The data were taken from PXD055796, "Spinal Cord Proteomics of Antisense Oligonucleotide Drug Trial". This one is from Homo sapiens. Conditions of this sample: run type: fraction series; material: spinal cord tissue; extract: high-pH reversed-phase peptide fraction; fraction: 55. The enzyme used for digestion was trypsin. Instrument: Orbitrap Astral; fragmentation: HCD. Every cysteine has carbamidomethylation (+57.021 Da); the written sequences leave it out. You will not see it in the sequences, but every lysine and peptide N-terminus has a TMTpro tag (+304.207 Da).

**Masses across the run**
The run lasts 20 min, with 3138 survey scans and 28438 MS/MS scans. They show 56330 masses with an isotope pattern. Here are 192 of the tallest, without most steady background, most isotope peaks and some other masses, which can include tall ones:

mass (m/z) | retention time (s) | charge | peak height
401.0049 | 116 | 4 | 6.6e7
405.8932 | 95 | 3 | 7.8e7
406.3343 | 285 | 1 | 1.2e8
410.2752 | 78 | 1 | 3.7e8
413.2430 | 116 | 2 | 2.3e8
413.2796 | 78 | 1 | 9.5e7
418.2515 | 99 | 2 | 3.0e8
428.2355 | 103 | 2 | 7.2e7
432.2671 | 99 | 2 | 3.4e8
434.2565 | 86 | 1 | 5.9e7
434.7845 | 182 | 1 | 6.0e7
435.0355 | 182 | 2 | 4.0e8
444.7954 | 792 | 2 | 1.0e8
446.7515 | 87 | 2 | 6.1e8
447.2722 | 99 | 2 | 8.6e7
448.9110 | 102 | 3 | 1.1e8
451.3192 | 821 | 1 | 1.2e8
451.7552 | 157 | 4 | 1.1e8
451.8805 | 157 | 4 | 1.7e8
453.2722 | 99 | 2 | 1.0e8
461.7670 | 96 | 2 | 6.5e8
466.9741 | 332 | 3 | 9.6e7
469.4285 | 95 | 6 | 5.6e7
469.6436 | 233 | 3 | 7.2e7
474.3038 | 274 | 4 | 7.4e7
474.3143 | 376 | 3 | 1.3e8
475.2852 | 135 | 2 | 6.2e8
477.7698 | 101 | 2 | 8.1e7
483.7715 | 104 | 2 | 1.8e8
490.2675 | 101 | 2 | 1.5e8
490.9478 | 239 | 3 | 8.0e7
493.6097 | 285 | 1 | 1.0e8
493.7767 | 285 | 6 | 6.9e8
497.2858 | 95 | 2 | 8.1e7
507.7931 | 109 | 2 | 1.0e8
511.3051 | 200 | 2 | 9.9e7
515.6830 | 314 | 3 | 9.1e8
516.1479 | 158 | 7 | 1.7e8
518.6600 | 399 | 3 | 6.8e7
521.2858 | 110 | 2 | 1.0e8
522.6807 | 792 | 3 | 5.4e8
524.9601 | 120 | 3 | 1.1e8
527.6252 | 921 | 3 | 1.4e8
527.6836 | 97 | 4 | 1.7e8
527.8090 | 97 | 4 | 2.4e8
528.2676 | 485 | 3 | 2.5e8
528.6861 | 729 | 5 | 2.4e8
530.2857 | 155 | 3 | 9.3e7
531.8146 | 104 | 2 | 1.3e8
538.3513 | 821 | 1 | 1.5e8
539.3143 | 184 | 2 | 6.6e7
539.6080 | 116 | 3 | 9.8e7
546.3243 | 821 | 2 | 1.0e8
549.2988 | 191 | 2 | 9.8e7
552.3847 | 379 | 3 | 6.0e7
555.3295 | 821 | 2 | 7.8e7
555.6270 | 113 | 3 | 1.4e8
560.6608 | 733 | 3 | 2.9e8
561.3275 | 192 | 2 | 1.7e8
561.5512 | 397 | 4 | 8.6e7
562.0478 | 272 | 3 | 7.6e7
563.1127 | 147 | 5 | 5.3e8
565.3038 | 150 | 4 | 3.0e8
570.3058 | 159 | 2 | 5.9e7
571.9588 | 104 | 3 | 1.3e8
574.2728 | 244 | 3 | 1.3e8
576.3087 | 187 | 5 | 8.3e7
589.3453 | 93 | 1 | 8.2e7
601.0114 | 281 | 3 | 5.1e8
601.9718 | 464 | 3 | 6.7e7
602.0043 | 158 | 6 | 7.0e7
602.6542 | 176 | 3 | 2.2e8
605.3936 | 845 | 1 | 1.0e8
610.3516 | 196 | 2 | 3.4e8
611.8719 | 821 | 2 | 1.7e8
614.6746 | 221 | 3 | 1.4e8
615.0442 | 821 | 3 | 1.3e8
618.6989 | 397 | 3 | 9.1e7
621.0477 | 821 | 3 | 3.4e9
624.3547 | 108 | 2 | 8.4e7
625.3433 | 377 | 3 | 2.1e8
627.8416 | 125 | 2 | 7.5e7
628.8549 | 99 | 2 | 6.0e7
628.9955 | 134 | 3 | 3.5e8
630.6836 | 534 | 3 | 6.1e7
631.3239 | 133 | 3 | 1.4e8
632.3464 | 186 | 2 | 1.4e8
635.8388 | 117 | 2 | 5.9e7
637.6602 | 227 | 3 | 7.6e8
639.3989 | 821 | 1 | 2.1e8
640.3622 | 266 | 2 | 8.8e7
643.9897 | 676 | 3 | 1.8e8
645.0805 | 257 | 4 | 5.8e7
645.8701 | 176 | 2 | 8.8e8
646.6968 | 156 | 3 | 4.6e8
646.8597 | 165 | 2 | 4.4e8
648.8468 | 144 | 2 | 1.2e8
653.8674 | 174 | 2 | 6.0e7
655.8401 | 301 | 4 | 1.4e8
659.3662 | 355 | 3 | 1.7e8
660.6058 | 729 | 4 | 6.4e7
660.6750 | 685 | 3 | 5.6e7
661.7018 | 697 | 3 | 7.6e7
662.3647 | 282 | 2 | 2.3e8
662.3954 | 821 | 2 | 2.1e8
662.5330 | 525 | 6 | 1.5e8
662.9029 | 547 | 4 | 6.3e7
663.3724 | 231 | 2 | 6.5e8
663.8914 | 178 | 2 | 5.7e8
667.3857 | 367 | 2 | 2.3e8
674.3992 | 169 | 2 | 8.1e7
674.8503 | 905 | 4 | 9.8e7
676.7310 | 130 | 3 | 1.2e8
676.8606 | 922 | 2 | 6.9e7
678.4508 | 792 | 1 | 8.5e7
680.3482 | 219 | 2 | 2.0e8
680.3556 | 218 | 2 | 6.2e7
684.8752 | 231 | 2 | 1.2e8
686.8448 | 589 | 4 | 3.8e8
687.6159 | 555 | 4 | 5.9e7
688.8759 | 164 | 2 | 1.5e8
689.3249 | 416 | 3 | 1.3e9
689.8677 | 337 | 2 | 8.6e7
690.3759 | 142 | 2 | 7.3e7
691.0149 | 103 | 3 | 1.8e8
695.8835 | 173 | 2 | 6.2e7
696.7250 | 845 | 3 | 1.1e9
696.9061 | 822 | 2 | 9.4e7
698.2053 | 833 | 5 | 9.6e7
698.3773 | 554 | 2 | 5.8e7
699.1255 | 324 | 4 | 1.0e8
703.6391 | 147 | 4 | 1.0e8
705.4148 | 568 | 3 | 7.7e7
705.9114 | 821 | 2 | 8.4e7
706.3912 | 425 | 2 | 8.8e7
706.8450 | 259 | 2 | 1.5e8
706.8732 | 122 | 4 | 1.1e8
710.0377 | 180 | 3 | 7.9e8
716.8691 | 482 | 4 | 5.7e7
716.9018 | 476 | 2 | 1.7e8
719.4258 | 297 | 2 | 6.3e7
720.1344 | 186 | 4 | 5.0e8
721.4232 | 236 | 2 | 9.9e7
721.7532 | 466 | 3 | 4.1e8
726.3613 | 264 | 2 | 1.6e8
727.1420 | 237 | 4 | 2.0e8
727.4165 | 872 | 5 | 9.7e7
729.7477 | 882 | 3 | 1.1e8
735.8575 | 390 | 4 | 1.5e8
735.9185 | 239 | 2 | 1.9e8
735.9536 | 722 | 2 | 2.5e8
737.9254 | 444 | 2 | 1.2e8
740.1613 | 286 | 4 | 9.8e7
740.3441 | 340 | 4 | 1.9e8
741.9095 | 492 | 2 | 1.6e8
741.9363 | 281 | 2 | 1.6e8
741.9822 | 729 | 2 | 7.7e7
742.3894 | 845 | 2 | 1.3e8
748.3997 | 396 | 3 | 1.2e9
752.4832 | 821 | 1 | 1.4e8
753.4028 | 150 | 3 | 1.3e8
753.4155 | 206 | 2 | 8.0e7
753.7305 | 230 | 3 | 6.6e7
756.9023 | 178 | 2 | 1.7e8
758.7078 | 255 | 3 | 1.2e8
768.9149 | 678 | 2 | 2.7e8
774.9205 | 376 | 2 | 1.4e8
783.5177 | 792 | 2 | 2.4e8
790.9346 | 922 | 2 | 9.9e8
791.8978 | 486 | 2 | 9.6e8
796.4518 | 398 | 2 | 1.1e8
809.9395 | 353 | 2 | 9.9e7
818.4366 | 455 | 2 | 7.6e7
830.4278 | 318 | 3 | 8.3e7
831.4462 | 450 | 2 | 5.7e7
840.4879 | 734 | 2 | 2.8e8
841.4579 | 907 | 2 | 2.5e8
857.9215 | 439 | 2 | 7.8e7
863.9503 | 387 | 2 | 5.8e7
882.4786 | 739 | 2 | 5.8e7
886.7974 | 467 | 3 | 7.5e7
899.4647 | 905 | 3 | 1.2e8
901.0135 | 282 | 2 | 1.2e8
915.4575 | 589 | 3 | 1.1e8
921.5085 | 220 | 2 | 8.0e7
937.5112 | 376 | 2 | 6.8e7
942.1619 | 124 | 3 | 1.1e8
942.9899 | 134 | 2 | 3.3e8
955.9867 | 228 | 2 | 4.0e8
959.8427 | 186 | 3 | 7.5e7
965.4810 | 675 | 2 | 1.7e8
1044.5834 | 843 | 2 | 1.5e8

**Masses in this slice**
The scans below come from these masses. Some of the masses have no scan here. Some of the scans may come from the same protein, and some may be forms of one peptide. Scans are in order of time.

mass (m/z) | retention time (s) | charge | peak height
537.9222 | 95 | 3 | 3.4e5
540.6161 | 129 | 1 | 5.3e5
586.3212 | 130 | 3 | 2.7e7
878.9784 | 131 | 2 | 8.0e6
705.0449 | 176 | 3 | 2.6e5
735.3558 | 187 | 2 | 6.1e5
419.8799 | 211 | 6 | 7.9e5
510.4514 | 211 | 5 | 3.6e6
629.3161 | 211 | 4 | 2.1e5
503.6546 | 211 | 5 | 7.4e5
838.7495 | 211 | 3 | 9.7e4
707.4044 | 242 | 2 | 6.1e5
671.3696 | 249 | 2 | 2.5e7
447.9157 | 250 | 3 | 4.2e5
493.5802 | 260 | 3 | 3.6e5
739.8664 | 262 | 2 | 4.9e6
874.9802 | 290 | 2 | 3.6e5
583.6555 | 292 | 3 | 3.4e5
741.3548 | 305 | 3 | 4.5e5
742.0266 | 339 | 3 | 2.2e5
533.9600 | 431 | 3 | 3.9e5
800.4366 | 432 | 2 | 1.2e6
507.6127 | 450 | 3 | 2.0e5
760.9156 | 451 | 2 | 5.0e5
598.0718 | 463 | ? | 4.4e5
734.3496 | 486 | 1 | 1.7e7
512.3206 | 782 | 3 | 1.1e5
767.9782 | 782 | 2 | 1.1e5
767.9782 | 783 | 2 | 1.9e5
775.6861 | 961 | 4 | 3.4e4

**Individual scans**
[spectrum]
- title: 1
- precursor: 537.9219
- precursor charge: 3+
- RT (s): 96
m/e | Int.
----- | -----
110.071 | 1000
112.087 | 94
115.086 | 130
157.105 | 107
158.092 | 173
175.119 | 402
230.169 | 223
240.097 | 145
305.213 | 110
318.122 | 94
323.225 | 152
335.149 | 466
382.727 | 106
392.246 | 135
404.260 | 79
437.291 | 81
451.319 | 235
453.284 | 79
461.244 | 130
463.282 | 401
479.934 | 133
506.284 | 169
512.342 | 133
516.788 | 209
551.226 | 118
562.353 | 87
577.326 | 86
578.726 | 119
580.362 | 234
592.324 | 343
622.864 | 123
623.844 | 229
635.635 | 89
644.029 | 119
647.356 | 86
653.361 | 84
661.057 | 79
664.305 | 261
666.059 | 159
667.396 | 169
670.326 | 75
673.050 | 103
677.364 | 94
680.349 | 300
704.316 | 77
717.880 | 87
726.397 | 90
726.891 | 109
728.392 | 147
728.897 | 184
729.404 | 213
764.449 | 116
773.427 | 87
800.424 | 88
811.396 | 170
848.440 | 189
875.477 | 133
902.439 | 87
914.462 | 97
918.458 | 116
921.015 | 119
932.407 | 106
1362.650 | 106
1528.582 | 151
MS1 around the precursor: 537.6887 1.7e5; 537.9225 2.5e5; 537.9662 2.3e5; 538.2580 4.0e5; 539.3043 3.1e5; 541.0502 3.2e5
Top candidate: SNSSMHITDCR
Probability correct: 0.99
Competing matches: -
From: Ribonuclease pancreatic (RNASE1, P07998)
Explained peaks:
110.071 → imm. H
335.149 → y2
175.119 → y1
680.349 → b4
664.305 → y5
158.092 → y1-NH3
811.396 → b5
506.284 → b2
392.246 → b1
551.226 → y4
305.213 → whole tag
932.407 → y7
318.122 → y2-NH3
112.087 → imm. R-NH3

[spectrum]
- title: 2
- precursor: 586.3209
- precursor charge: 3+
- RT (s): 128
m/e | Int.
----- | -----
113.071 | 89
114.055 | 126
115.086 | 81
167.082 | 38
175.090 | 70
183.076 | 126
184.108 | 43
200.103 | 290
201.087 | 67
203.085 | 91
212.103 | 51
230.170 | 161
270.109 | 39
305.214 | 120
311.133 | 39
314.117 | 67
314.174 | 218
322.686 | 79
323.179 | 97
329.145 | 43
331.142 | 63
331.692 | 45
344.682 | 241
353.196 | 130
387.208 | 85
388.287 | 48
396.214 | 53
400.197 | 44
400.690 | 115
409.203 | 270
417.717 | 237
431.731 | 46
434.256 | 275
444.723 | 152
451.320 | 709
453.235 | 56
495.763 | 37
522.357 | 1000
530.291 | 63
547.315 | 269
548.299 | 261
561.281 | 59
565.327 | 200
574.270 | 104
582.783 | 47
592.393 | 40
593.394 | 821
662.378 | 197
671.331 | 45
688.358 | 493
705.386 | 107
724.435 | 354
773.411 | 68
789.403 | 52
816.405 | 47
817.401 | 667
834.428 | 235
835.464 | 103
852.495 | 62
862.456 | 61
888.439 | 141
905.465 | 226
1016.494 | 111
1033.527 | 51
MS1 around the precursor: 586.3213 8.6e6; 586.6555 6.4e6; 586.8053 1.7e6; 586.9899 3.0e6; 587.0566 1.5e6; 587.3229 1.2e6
Top candidate: ENR(cit)EAQMAAK
Probability correct: 0.85
Competing matches: -
From: Stathmin (STMN1, P16949)
Explained peaks:
522.357 → y2
593.394 → y3
451.320 → y1
817.401 → b4-NH3
688.358 → b3-NH3
724.435 → y4
200.103 → AQ internal
434.256 → b1
409.203 → b4-NH3²⁺
548.299 → b2
344.682 → b3-NH3²⁺
417.717 → b4²⁺
834.428 → b4
905.465 → b5
444.723 → b5-NH3²⁺
888.439 → b5-NH3
353.196 → b3²⁺
183.076 → EA-H2O internal
305.214 → whole tag
1016.494 → b6-NH3
705.386 → b3
574.270 → b7-NH3²⁺
835.464 → y5-NH3
203.085 → MA internal
175.090 → MA-CO internal
201.087 → EA internal
331.142 → AQM internal
530.291 → b2-H2O
852.495 → y5
453.235 → b5²⁺
1033.527 → b6
582.783 → b7²⁺
329.145 → EAQ internal
311.133 → EAQ-H2O internal

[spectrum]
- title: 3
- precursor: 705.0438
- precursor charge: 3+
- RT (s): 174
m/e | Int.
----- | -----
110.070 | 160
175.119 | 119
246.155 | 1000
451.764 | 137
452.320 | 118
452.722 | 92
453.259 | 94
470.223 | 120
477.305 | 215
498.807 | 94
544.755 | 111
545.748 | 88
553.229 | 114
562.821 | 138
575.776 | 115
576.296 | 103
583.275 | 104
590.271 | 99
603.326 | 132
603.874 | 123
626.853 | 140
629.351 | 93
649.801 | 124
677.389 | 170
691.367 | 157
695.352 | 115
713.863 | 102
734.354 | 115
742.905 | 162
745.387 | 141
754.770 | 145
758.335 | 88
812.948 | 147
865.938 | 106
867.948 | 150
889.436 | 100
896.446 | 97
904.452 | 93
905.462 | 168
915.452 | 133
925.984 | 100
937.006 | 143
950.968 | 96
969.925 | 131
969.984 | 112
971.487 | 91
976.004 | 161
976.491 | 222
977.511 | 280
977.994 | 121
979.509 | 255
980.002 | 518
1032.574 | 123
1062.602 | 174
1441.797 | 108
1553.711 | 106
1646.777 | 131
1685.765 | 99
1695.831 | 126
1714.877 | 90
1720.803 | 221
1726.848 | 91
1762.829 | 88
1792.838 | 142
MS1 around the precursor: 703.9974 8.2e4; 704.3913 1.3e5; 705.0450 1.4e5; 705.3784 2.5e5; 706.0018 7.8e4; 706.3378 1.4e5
Top candidate: KEEEQQMLQDAR
Probability correct: 0.55
Competing matches: -
From: Protein phosphatase 1 regulatory subunit 12B (PPP1R12B, O60237), if the peptide is right
Explained peaks:
246.155 → y2
812.948 → b8²⁺
626.853 → b5²⁺
562.821 → b4²⁺
175.119 → y1
925.984 → b10-NH3²⁺
971.487 → y8-H2O

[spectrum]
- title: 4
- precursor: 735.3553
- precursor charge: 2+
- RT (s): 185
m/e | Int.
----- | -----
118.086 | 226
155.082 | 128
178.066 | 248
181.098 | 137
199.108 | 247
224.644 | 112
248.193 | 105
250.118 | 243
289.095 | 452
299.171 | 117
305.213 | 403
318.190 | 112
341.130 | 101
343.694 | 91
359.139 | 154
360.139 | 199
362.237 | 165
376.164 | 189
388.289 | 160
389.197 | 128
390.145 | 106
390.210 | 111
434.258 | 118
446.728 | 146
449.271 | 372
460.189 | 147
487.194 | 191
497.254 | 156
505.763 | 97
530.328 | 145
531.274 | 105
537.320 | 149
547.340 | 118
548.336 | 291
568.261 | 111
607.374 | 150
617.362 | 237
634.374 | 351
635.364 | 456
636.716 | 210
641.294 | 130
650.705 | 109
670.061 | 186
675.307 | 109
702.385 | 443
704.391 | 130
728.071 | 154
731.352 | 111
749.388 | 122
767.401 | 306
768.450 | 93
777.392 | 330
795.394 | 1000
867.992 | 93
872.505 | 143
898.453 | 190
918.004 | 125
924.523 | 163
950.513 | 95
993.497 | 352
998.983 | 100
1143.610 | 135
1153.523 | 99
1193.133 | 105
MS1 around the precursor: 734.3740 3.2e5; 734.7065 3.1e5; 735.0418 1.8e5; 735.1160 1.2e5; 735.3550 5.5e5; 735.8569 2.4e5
Top candidate: GSVSCPTCQAV
Probability correct: 0.99
Competing matches: -
From: Zinc finger protein 512 (ZNF512, Q96ME7)
Explained peaks:
795.394 → b5
635.364 → b4
305.213 → whole tag
449.271 → b2
993.497 → b7
777.392 → b5-H2O
767.401 → a5
548.336 → b3
617.362 → b4-H2O
118.086 → y1
487.194 → PTCQ internal
362.237 → b1
359.139 → CPT internal
607.374 → a4
460.189 → y4-NH3
530.328 → b3-H2O
299.171 → y3-H2O
675.307 → y6
390.145 → TCQ internal
1153.523 → b8

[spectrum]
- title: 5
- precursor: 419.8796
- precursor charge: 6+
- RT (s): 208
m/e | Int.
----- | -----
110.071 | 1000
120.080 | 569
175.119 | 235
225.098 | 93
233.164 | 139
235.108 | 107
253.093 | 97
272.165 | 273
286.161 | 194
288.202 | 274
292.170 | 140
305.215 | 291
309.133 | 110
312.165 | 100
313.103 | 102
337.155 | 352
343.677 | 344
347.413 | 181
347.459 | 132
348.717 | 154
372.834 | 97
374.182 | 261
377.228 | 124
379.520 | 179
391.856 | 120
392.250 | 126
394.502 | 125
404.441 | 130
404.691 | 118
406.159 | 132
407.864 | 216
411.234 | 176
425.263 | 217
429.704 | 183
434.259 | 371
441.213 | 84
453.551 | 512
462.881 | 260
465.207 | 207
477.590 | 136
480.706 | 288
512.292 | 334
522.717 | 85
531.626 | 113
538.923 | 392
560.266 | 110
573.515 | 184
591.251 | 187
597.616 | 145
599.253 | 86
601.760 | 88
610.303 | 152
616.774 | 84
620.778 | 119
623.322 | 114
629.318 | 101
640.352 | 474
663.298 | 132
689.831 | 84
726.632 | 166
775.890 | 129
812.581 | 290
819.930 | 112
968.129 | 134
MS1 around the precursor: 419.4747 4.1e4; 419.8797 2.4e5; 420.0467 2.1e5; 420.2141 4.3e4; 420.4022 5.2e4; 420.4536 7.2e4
Top candidate: EHDYRDEHLDFIQSHLR
Probability correct: 0.99
Competing matches: -
From: Cytoplasmic dynein 1 light intermediate chain 2 (DYNC1LI2, O43237)
Explained peaks:
110.071 → imm. H
120.080 → imm. F
640.352 → y5
538.923 → b10³⁺
434.259 → b1
343.677 → b3²⁺
512.292 → y4
305.215 → whole tag
288.202 → y2
374.182 → b6³⁺
462.881 → b8³⁺
175.119 → y1
425.263 → y3
286.161 → b2²⁺
610.303 → y14³⁺
377.228 → y6²⁺
623.322 → y5-NH3
629.318 → p⁴⁺
312.165 → y5-NH3²⁺
253.093 → HD internal
225.098 → SH internal
616.774 → b7-NH3²⁺

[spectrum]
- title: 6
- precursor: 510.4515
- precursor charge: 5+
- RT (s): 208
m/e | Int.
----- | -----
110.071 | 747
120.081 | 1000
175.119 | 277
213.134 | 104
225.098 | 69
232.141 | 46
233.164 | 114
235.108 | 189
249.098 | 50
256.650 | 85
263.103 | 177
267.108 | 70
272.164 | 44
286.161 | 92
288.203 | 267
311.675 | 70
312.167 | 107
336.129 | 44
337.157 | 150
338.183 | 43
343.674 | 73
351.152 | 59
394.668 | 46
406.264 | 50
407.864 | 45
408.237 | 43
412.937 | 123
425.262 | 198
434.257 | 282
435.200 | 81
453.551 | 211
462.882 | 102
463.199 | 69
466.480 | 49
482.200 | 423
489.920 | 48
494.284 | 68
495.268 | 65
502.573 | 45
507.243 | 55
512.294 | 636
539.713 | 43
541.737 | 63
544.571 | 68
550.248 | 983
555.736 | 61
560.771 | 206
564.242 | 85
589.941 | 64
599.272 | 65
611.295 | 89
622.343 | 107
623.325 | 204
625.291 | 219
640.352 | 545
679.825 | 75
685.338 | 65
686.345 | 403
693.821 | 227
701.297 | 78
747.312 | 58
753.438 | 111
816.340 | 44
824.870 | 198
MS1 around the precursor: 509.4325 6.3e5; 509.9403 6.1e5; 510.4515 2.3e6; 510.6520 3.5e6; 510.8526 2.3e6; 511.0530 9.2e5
Top candidate: EHDYRDEHFDFIQSHIR
Probability correct: 0.99
Competing matches: -
From: Cytoplasmic dynein 1 light intermediate chain 1 (DYNC1LI1, Q9Y6G9)
Explained peaks:
120.081 → imm. F
550.248 → b10³⁺
110.071 → imm. H
512.294 → y4
640.352 → y5
686.345 → b3
434.257 → b1
175.119 → y1
288.203 → y2
693.821 → b8²⁺
625.291 → b7²⁺
560.771 → b6²⁺
623.325 → y5-NH3
824.870 → b10²⁺
425.262 → y3
235.108 → FD-CO internal
263.103 → FD internal
753.438 → y6
312.167 → y5-NH3²⁺
622.343 → y5-H2O
213.134 → y3²⁺
462.882 → b8³⁺
286.161 → b2²⁺
564.242 → YRDE internal
256.650 → y4²⁺
435.200 → DYR internal
343.674 → b3²⁺
267.108 → EH internal
311.675 → y5-H2O²⁺
225.098 → SH internal
494.284 → y4-H2O
495.268 → y4-NH3
599.272 → b11³⁺
249.098 → EH-H2O internal
406.264 → a1
408.237 → y3-NH3
338.183 → SHI internal

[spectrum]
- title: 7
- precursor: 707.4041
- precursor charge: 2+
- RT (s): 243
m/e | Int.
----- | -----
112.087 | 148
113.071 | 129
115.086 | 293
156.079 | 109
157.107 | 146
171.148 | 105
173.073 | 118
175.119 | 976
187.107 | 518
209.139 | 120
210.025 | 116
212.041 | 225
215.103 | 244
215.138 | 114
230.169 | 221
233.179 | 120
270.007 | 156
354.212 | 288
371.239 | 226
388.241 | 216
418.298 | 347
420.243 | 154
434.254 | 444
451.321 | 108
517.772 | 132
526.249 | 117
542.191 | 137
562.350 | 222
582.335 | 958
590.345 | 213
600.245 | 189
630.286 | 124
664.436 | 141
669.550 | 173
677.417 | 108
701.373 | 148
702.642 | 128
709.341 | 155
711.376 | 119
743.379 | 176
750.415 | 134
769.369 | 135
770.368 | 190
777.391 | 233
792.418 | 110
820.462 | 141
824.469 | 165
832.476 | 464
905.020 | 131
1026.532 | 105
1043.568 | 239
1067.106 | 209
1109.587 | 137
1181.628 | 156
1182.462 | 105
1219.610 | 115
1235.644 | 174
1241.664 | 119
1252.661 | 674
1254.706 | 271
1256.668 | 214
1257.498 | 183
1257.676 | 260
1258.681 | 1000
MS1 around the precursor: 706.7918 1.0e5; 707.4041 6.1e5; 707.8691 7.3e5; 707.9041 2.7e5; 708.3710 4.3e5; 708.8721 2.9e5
Top candidate: EGVLEPNPVR
Probability correct: 0.99
Competing matches: -
From: Coiled-coil domain-containing protein 9 (CCDC9, Q9Y3X0)
Explained peaks:
175.119 → y1
582.335 → y5
832.476 → b5
434.254 → b1
354.212 → y3-NH3
1043.568 → b7
371.239 → y3
562.350 → a3
590.345 → b3
824.469 → y7
112.087 → imm. R-NH3
157.107 → y1-H2O
711.376 → y6
1026.532 → b7-NH3

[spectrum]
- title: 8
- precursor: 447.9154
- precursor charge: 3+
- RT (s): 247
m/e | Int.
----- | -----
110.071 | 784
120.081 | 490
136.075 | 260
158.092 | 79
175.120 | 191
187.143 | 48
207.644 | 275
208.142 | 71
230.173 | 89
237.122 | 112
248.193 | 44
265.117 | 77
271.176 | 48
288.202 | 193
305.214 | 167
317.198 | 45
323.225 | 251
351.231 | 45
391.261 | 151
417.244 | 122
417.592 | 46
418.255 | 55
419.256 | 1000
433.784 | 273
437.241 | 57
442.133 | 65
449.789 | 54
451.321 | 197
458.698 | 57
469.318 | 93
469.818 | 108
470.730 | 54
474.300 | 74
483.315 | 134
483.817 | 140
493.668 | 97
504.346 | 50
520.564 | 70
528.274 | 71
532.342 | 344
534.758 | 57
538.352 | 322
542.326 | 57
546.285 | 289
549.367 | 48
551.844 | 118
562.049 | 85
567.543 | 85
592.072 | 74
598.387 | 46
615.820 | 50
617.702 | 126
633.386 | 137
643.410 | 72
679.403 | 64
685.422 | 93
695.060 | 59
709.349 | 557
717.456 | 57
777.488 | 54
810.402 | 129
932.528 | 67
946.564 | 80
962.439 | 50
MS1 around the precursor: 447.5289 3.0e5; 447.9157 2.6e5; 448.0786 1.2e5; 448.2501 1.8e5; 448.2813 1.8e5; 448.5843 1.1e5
Top candidate: NITYEELR
Probability correct: 0.99
Competing matches: -
From: OCIA domain-containing protein 1 (OCIAD1, Q9NX40)
Explained peaks:
419.256 → b1
709.349 → y5
532.342 → b2
546.285 → y4
136.075 → imm. Y
288.202 → y2
175.120 → y1
305.214 → whole tag
391.261 → a1
633.386 → b3
810.402 → y6
417.244 → y3
237.122 → y5³⁺
158.092 → y1-NH3
528.274 → y4-H2O
504.346 → a2
271.176 → y2-NH3

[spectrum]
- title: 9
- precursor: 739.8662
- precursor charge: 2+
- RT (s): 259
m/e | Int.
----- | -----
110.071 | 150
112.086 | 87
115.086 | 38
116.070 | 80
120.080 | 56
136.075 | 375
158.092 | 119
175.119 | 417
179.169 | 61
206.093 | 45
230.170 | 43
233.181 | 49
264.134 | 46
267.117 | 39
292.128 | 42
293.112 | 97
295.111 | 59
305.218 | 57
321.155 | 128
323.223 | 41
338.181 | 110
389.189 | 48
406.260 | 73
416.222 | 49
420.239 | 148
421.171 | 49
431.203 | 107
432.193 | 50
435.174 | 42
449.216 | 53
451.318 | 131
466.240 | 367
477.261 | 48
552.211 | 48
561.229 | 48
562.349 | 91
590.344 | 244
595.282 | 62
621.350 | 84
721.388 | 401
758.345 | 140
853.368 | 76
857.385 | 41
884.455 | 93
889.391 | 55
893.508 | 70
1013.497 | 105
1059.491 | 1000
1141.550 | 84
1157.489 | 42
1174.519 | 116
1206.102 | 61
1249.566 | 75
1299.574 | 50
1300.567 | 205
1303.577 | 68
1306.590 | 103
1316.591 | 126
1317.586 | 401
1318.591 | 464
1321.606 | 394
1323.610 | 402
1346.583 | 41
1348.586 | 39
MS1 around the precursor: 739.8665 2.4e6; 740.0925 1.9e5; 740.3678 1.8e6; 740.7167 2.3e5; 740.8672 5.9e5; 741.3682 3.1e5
Top candidate: DGLMYEQYR
Probability correct: 0.99
Competing matches: -
From: Exocyst complex component 3 (EXOC3, O60645)
Explained peaks:
1059.491 → y8
175.119 → y1
721.388 → b4
136.075 → imm. Y
466.240 → y3
590.344 → b3
420.239 → b1
758.345 → y5
321.155 → y2-NH3
158.092 → y1-NH3
338.181 → y2
1013.497 → b6
293.112 → YE internal
884.455 → b5
562.349 → a3
112.086 → imm. R-NH3
1141.550 → b7
595.282 → y4
295.111 → MY internal
889.391 → y6
449.216 → y3-NH3
421.171 → YEQ internal
477.261 → b2
552.211 → MYEQ internal
264.134 → QY-CO internal
292.128 → QY internal
267.117 → MY-CO internal

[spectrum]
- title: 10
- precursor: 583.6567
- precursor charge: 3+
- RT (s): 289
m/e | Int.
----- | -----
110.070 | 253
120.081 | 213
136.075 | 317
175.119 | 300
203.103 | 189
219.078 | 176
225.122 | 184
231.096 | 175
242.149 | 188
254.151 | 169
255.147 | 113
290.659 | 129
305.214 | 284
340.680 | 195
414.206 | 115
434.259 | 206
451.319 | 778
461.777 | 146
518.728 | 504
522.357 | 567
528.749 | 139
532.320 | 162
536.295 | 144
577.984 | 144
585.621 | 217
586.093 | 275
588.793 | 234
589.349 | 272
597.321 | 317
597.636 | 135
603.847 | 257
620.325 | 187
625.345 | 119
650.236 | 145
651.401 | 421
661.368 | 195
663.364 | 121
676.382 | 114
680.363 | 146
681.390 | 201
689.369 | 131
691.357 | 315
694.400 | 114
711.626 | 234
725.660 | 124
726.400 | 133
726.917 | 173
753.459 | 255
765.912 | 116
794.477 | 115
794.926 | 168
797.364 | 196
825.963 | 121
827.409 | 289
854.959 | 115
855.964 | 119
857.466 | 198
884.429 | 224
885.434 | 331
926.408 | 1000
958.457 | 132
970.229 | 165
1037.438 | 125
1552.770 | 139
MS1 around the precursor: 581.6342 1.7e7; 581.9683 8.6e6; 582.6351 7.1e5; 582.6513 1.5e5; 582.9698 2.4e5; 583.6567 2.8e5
Top candidate: EYTEGLTEAK
Probability correct: 0.99
Competing matches: -
From: Pro-interleukin-16 (IL16, Q14005)
Explained peaks:
451.319 → y1
522.357 → y2
651.401 → y3
597.321 → b2
136.075 → imm. Y
827.409 → b4
305.214 → whole tag
884.429 → b5
434.259 → b1
461.777 → y6²⁺
680.363 → b3-H2O
577.984 → p-NH3³⁺

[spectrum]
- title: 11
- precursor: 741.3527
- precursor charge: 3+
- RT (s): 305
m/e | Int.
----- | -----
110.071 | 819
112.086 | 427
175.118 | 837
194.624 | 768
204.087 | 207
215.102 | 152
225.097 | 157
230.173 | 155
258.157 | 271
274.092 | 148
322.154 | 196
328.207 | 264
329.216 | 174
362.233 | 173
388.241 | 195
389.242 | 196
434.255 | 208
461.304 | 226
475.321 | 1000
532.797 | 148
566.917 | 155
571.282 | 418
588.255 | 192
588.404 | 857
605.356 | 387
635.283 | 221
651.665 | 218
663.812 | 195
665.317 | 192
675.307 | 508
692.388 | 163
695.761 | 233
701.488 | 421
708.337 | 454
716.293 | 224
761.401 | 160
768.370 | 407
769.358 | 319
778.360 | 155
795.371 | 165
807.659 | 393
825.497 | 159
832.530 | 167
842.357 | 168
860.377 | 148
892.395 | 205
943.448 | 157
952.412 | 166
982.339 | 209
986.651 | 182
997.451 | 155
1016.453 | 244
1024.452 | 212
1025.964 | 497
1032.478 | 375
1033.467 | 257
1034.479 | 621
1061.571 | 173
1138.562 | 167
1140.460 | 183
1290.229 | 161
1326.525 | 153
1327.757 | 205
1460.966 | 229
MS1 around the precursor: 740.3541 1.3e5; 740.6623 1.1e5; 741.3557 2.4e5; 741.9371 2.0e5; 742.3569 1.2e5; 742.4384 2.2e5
Top candidate: GIIIMGEDDDSHPSEM(ox)R
Probability correct: 0.99
Competing matches: -
From: PITH domain-containing protein 1 (PITHD1, Q9GZP4)
Explained peaks:
475.321 → b2
588.404 → b3
175.118 → y1
110.071 → imm. H
708.337 → y6-CH4SO
112.086 → imm. R-NH3
701.488 → b4
571.282 → y5-CH4SO
258.157 → y2-CH4SO
695.761 → y12²⁺
635.283 → y5
1024.452 → b16²⁺
322.154 → y2
1140.460 → y10-CH4SO
362.233 → b1
842.357 → y7-NH3
832.530 → b5
795.371 → y7-CH4SO
1326.525 → y12-CH4SO

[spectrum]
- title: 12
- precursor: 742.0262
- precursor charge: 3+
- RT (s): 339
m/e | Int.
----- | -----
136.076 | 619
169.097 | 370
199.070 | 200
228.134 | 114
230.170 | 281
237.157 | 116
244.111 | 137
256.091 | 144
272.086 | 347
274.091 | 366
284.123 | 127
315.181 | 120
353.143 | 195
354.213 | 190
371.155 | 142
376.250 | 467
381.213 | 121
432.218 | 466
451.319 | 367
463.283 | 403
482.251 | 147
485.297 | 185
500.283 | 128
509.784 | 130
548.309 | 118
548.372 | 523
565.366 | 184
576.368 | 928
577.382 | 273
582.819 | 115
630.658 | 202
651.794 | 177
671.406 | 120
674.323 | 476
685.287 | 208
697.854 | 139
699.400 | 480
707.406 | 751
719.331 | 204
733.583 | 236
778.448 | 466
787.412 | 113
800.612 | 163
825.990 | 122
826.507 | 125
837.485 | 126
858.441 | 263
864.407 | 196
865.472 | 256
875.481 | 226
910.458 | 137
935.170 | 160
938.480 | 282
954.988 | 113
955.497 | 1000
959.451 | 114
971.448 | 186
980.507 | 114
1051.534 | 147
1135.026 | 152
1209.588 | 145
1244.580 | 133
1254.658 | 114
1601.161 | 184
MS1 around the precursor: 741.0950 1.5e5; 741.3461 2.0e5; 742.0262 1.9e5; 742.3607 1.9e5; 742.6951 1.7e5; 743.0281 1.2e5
Top candidate: ASIMASDCEPALNQAEGR
Probability correct: 0.99
Competing matches: -
From: Neurochondrin (NCDN, Q9UBB6)
Explained peaks:
955.497 → y9
576.368 → b3
707.406 → b4
548.372 → a3
674.323 → y6
376.250 → b1
432.218 → y4
778.448 → b5
463.283 → b2
169.097 → PA internal
938.480 → y9-NH3
858.441 → y8
865.472 → b6
1244.580 → y11
837.485 → a6
228.134 → LN internal
980.507 → b7
787.412 → y7

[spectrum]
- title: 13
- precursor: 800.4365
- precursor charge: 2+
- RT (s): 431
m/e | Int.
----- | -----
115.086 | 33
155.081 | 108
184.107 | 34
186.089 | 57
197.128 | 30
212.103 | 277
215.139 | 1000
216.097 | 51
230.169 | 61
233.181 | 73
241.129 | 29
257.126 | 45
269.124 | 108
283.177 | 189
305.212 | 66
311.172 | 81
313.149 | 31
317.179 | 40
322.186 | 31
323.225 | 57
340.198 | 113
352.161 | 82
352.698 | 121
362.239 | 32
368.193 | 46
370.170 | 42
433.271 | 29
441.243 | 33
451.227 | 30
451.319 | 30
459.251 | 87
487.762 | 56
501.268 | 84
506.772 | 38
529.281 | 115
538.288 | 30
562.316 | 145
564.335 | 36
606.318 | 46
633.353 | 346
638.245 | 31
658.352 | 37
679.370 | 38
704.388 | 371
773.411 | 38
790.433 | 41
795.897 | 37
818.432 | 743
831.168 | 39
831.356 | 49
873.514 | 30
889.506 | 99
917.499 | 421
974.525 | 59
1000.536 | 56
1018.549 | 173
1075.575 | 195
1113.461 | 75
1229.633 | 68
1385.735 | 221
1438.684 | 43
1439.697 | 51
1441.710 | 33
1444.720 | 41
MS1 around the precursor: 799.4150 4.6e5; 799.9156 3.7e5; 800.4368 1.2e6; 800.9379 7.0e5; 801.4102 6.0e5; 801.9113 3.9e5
Top candidate: GAEAANVTGPGGVPV
Probability correct: 0.99
Competing matches: -
From: Y-box-binding protein 1 (YBX1, P67809)
Explained peaks:
215.139 → y2
818.432 → b6
917.499 → b7
704.388 → b5
633.353 → b4
212.103 → GPG internal
1385.735 → b13
1075.575 → b9
1018.549 → b8
562.316 → b3
155.081 → GP internal
269.124 → GPGG internal
889.506 → a7
311.172 → PGGV internal
1229.633 → b11
305.212 → whole tag
186.089 → AN internal
1000.536 → b8-H2O
257.126 → AAN internal
790.433 → a6
362.239 → b1
313.149 → TGPG internal
197.128 → y2-H2O
433.271 → b2

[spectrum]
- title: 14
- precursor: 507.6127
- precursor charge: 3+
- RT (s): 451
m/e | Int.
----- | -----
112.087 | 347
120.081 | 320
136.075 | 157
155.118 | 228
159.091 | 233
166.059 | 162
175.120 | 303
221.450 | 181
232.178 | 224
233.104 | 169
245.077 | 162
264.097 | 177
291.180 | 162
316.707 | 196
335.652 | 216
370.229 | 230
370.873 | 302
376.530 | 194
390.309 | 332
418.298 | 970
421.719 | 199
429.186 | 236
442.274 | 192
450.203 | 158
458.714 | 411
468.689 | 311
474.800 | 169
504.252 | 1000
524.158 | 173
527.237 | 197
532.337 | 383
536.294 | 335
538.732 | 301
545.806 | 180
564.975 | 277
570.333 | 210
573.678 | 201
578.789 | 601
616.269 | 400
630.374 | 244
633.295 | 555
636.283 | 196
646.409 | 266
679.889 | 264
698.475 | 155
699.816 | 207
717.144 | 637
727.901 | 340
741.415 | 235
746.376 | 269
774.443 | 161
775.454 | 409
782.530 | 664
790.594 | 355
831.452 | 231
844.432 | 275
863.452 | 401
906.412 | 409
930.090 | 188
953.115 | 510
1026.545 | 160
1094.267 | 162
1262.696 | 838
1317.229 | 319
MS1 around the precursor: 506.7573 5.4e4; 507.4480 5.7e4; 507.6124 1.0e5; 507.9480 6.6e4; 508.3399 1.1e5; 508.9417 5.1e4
Top candidate: LIDELENSQR
Probability correct: 0.99
Competing matches: -
From: Kinesin-like protein KIF21B (KIF21B, O75037)
Explained peaks:
504.252 → y4
418.298 → b1
633.295 → y5
775.454 → b4
616.269 → y5-NH3
112.087 → imm. R-NH3
175.120 → y1
746.376 → y6
646.409 → b3

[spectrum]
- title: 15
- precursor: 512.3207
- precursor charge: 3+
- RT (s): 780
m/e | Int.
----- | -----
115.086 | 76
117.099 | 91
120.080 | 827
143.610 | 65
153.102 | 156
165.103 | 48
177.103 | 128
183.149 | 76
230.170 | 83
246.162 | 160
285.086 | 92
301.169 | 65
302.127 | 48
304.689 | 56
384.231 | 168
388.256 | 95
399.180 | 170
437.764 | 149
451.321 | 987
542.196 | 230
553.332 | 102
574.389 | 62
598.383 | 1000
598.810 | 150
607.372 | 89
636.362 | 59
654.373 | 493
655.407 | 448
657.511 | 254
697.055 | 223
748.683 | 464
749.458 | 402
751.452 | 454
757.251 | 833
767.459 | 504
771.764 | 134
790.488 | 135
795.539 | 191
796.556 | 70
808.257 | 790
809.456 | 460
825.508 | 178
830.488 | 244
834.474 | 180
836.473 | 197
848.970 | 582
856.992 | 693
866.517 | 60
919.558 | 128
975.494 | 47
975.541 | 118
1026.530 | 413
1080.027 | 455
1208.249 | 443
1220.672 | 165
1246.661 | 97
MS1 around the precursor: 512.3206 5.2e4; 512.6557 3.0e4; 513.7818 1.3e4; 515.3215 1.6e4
Top candidate: TFTLLGFK
Probability correct: 0.99
Competing matches: -
From: Unconventional myosin-Vc (MYO5C, Q9NQX4)
Explained peaks:
598.383 → y2
451.321 → y1
120.080 → imm. F
767.459 → b4
654.373 → b3
655.407 → y3
749.458 → b4-H2O
919.558 → b6-H2O
553.332 → b2
636.362 → b3-H2O

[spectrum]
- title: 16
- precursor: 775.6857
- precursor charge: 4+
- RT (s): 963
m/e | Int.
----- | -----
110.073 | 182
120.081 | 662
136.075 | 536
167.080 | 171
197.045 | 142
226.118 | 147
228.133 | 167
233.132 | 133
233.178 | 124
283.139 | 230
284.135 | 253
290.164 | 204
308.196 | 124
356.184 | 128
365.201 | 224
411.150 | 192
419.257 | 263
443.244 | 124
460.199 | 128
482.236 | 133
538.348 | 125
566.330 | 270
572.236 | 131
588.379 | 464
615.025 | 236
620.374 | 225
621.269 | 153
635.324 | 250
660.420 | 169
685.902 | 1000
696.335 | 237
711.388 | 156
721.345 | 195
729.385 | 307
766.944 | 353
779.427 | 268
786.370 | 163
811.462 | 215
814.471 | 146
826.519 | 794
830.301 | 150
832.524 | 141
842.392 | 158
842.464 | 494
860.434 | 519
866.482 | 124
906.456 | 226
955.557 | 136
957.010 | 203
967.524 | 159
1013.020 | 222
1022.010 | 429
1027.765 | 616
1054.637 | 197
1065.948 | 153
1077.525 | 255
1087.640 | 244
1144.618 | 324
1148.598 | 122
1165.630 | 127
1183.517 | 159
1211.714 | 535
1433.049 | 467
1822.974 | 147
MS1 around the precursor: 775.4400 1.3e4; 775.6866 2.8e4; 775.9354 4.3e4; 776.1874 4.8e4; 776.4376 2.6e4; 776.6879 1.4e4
Top candidate: NFYIIVPPLTLNFVEHSISCK
Probability correct: 0.90
Competing matches: -
From: WASH complex subunit 4 (WASHC4, Q2M389)
Explained peaks:
120.081 → imm. F
136.075 → imm. Y
842.464 → b4
729.385 → b3
566.330 → b2
419.257 → b1
811.462 → y4
1054.637 → b6
110.073 → imm. H
711.388 → b3-H2O
955.557 → b5
308.196 → PPL internal

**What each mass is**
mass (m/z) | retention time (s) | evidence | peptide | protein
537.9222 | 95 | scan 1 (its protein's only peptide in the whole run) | SNSSMHITDCR | RNASE1 (rests on one peptide)
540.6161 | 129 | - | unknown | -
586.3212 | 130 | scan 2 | ENR(cit)EAQMAAK | STMN1
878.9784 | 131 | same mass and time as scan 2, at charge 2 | ENR(cit)EAQMAAK | STMN1
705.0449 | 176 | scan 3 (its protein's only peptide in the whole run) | KEEEQQMLQDAR (uncertain) | PPP1R12B, if the peptide is right (rests on one peptide)
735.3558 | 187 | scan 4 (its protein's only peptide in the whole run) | GSVSCPTCQAV | ZNF512 (rests on one peptide)
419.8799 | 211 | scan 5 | EHDYRDEHLDFIQSHLR | DYNC1LI2
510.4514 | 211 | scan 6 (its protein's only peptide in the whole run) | EHDYRDEHFDFIQSHIR | DYNC1LI1 (rests on one peptide)
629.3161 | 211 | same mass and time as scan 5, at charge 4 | EHDYRDEHLDFIQSHLR | DYNC1LI2
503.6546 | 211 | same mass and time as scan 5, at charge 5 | EHDYRDEHLDFIQSHLR | DYNC1LI2
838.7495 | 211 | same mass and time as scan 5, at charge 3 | EHDYRDEHLDFIQSHLR | DYNC1LI2
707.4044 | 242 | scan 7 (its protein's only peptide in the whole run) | EGVLEPNPVR | CCDC9 (rests on one peptide)
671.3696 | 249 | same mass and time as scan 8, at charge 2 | NITYEELR | OCIAD1
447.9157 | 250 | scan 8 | NITYEELR | OCIAD1
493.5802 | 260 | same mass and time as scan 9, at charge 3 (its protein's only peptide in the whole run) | DGLMYEQYR | EXOC3 (rests on one peptide)
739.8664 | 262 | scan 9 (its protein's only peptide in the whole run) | DGLMYEQYR | EXOC3 (rests on one peptide)
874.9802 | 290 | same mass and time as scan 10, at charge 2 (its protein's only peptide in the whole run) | EYTEGLTEAK | IL16 (rests on one peptide)
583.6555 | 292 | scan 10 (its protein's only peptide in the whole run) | EYTEGLTEAK | IL16 (rests on one peptide)
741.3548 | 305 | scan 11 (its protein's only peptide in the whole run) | GIIIMGEDDDSHPSEM(ox)R | PITHD1 (rests on one peptide)
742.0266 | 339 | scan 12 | ASIMASDCEPALNQAEGR | NCDN
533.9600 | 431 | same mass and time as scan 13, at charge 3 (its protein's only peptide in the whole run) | GAEAANVTGPGGVPV | YBX1 (rests on one peptide)
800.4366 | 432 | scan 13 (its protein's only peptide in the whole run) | GAEAANVTGPGGVPV | YBX1 (rests on one peptide)
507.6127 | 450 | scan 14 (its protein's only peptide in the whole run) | LIDELENSQR | KIF21B (rests on one peptide)
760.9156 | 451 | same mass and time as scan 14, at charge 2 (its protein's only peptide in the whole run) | LIDELENSQR | KIF21B (rests on one peptide)
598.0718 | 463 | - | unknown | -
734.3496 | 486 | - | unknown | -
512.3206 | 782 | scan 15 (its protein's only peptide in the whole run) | TFTLLGFK | MYO5C (rests on one peptide)
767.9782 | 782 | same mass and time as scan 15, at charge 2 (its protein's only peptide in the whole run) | TFTLLGFK | MYO5C (rests on one peptide)
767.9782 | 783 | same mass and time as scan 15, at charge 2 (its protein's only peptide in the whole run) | TFTLLGFK | MYO5C (rests on one peptide)
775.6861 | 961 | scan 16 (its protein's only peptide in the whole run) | NFYIIVPPLTLNFVEHSISCK | WASHC4 (rests on one peptide)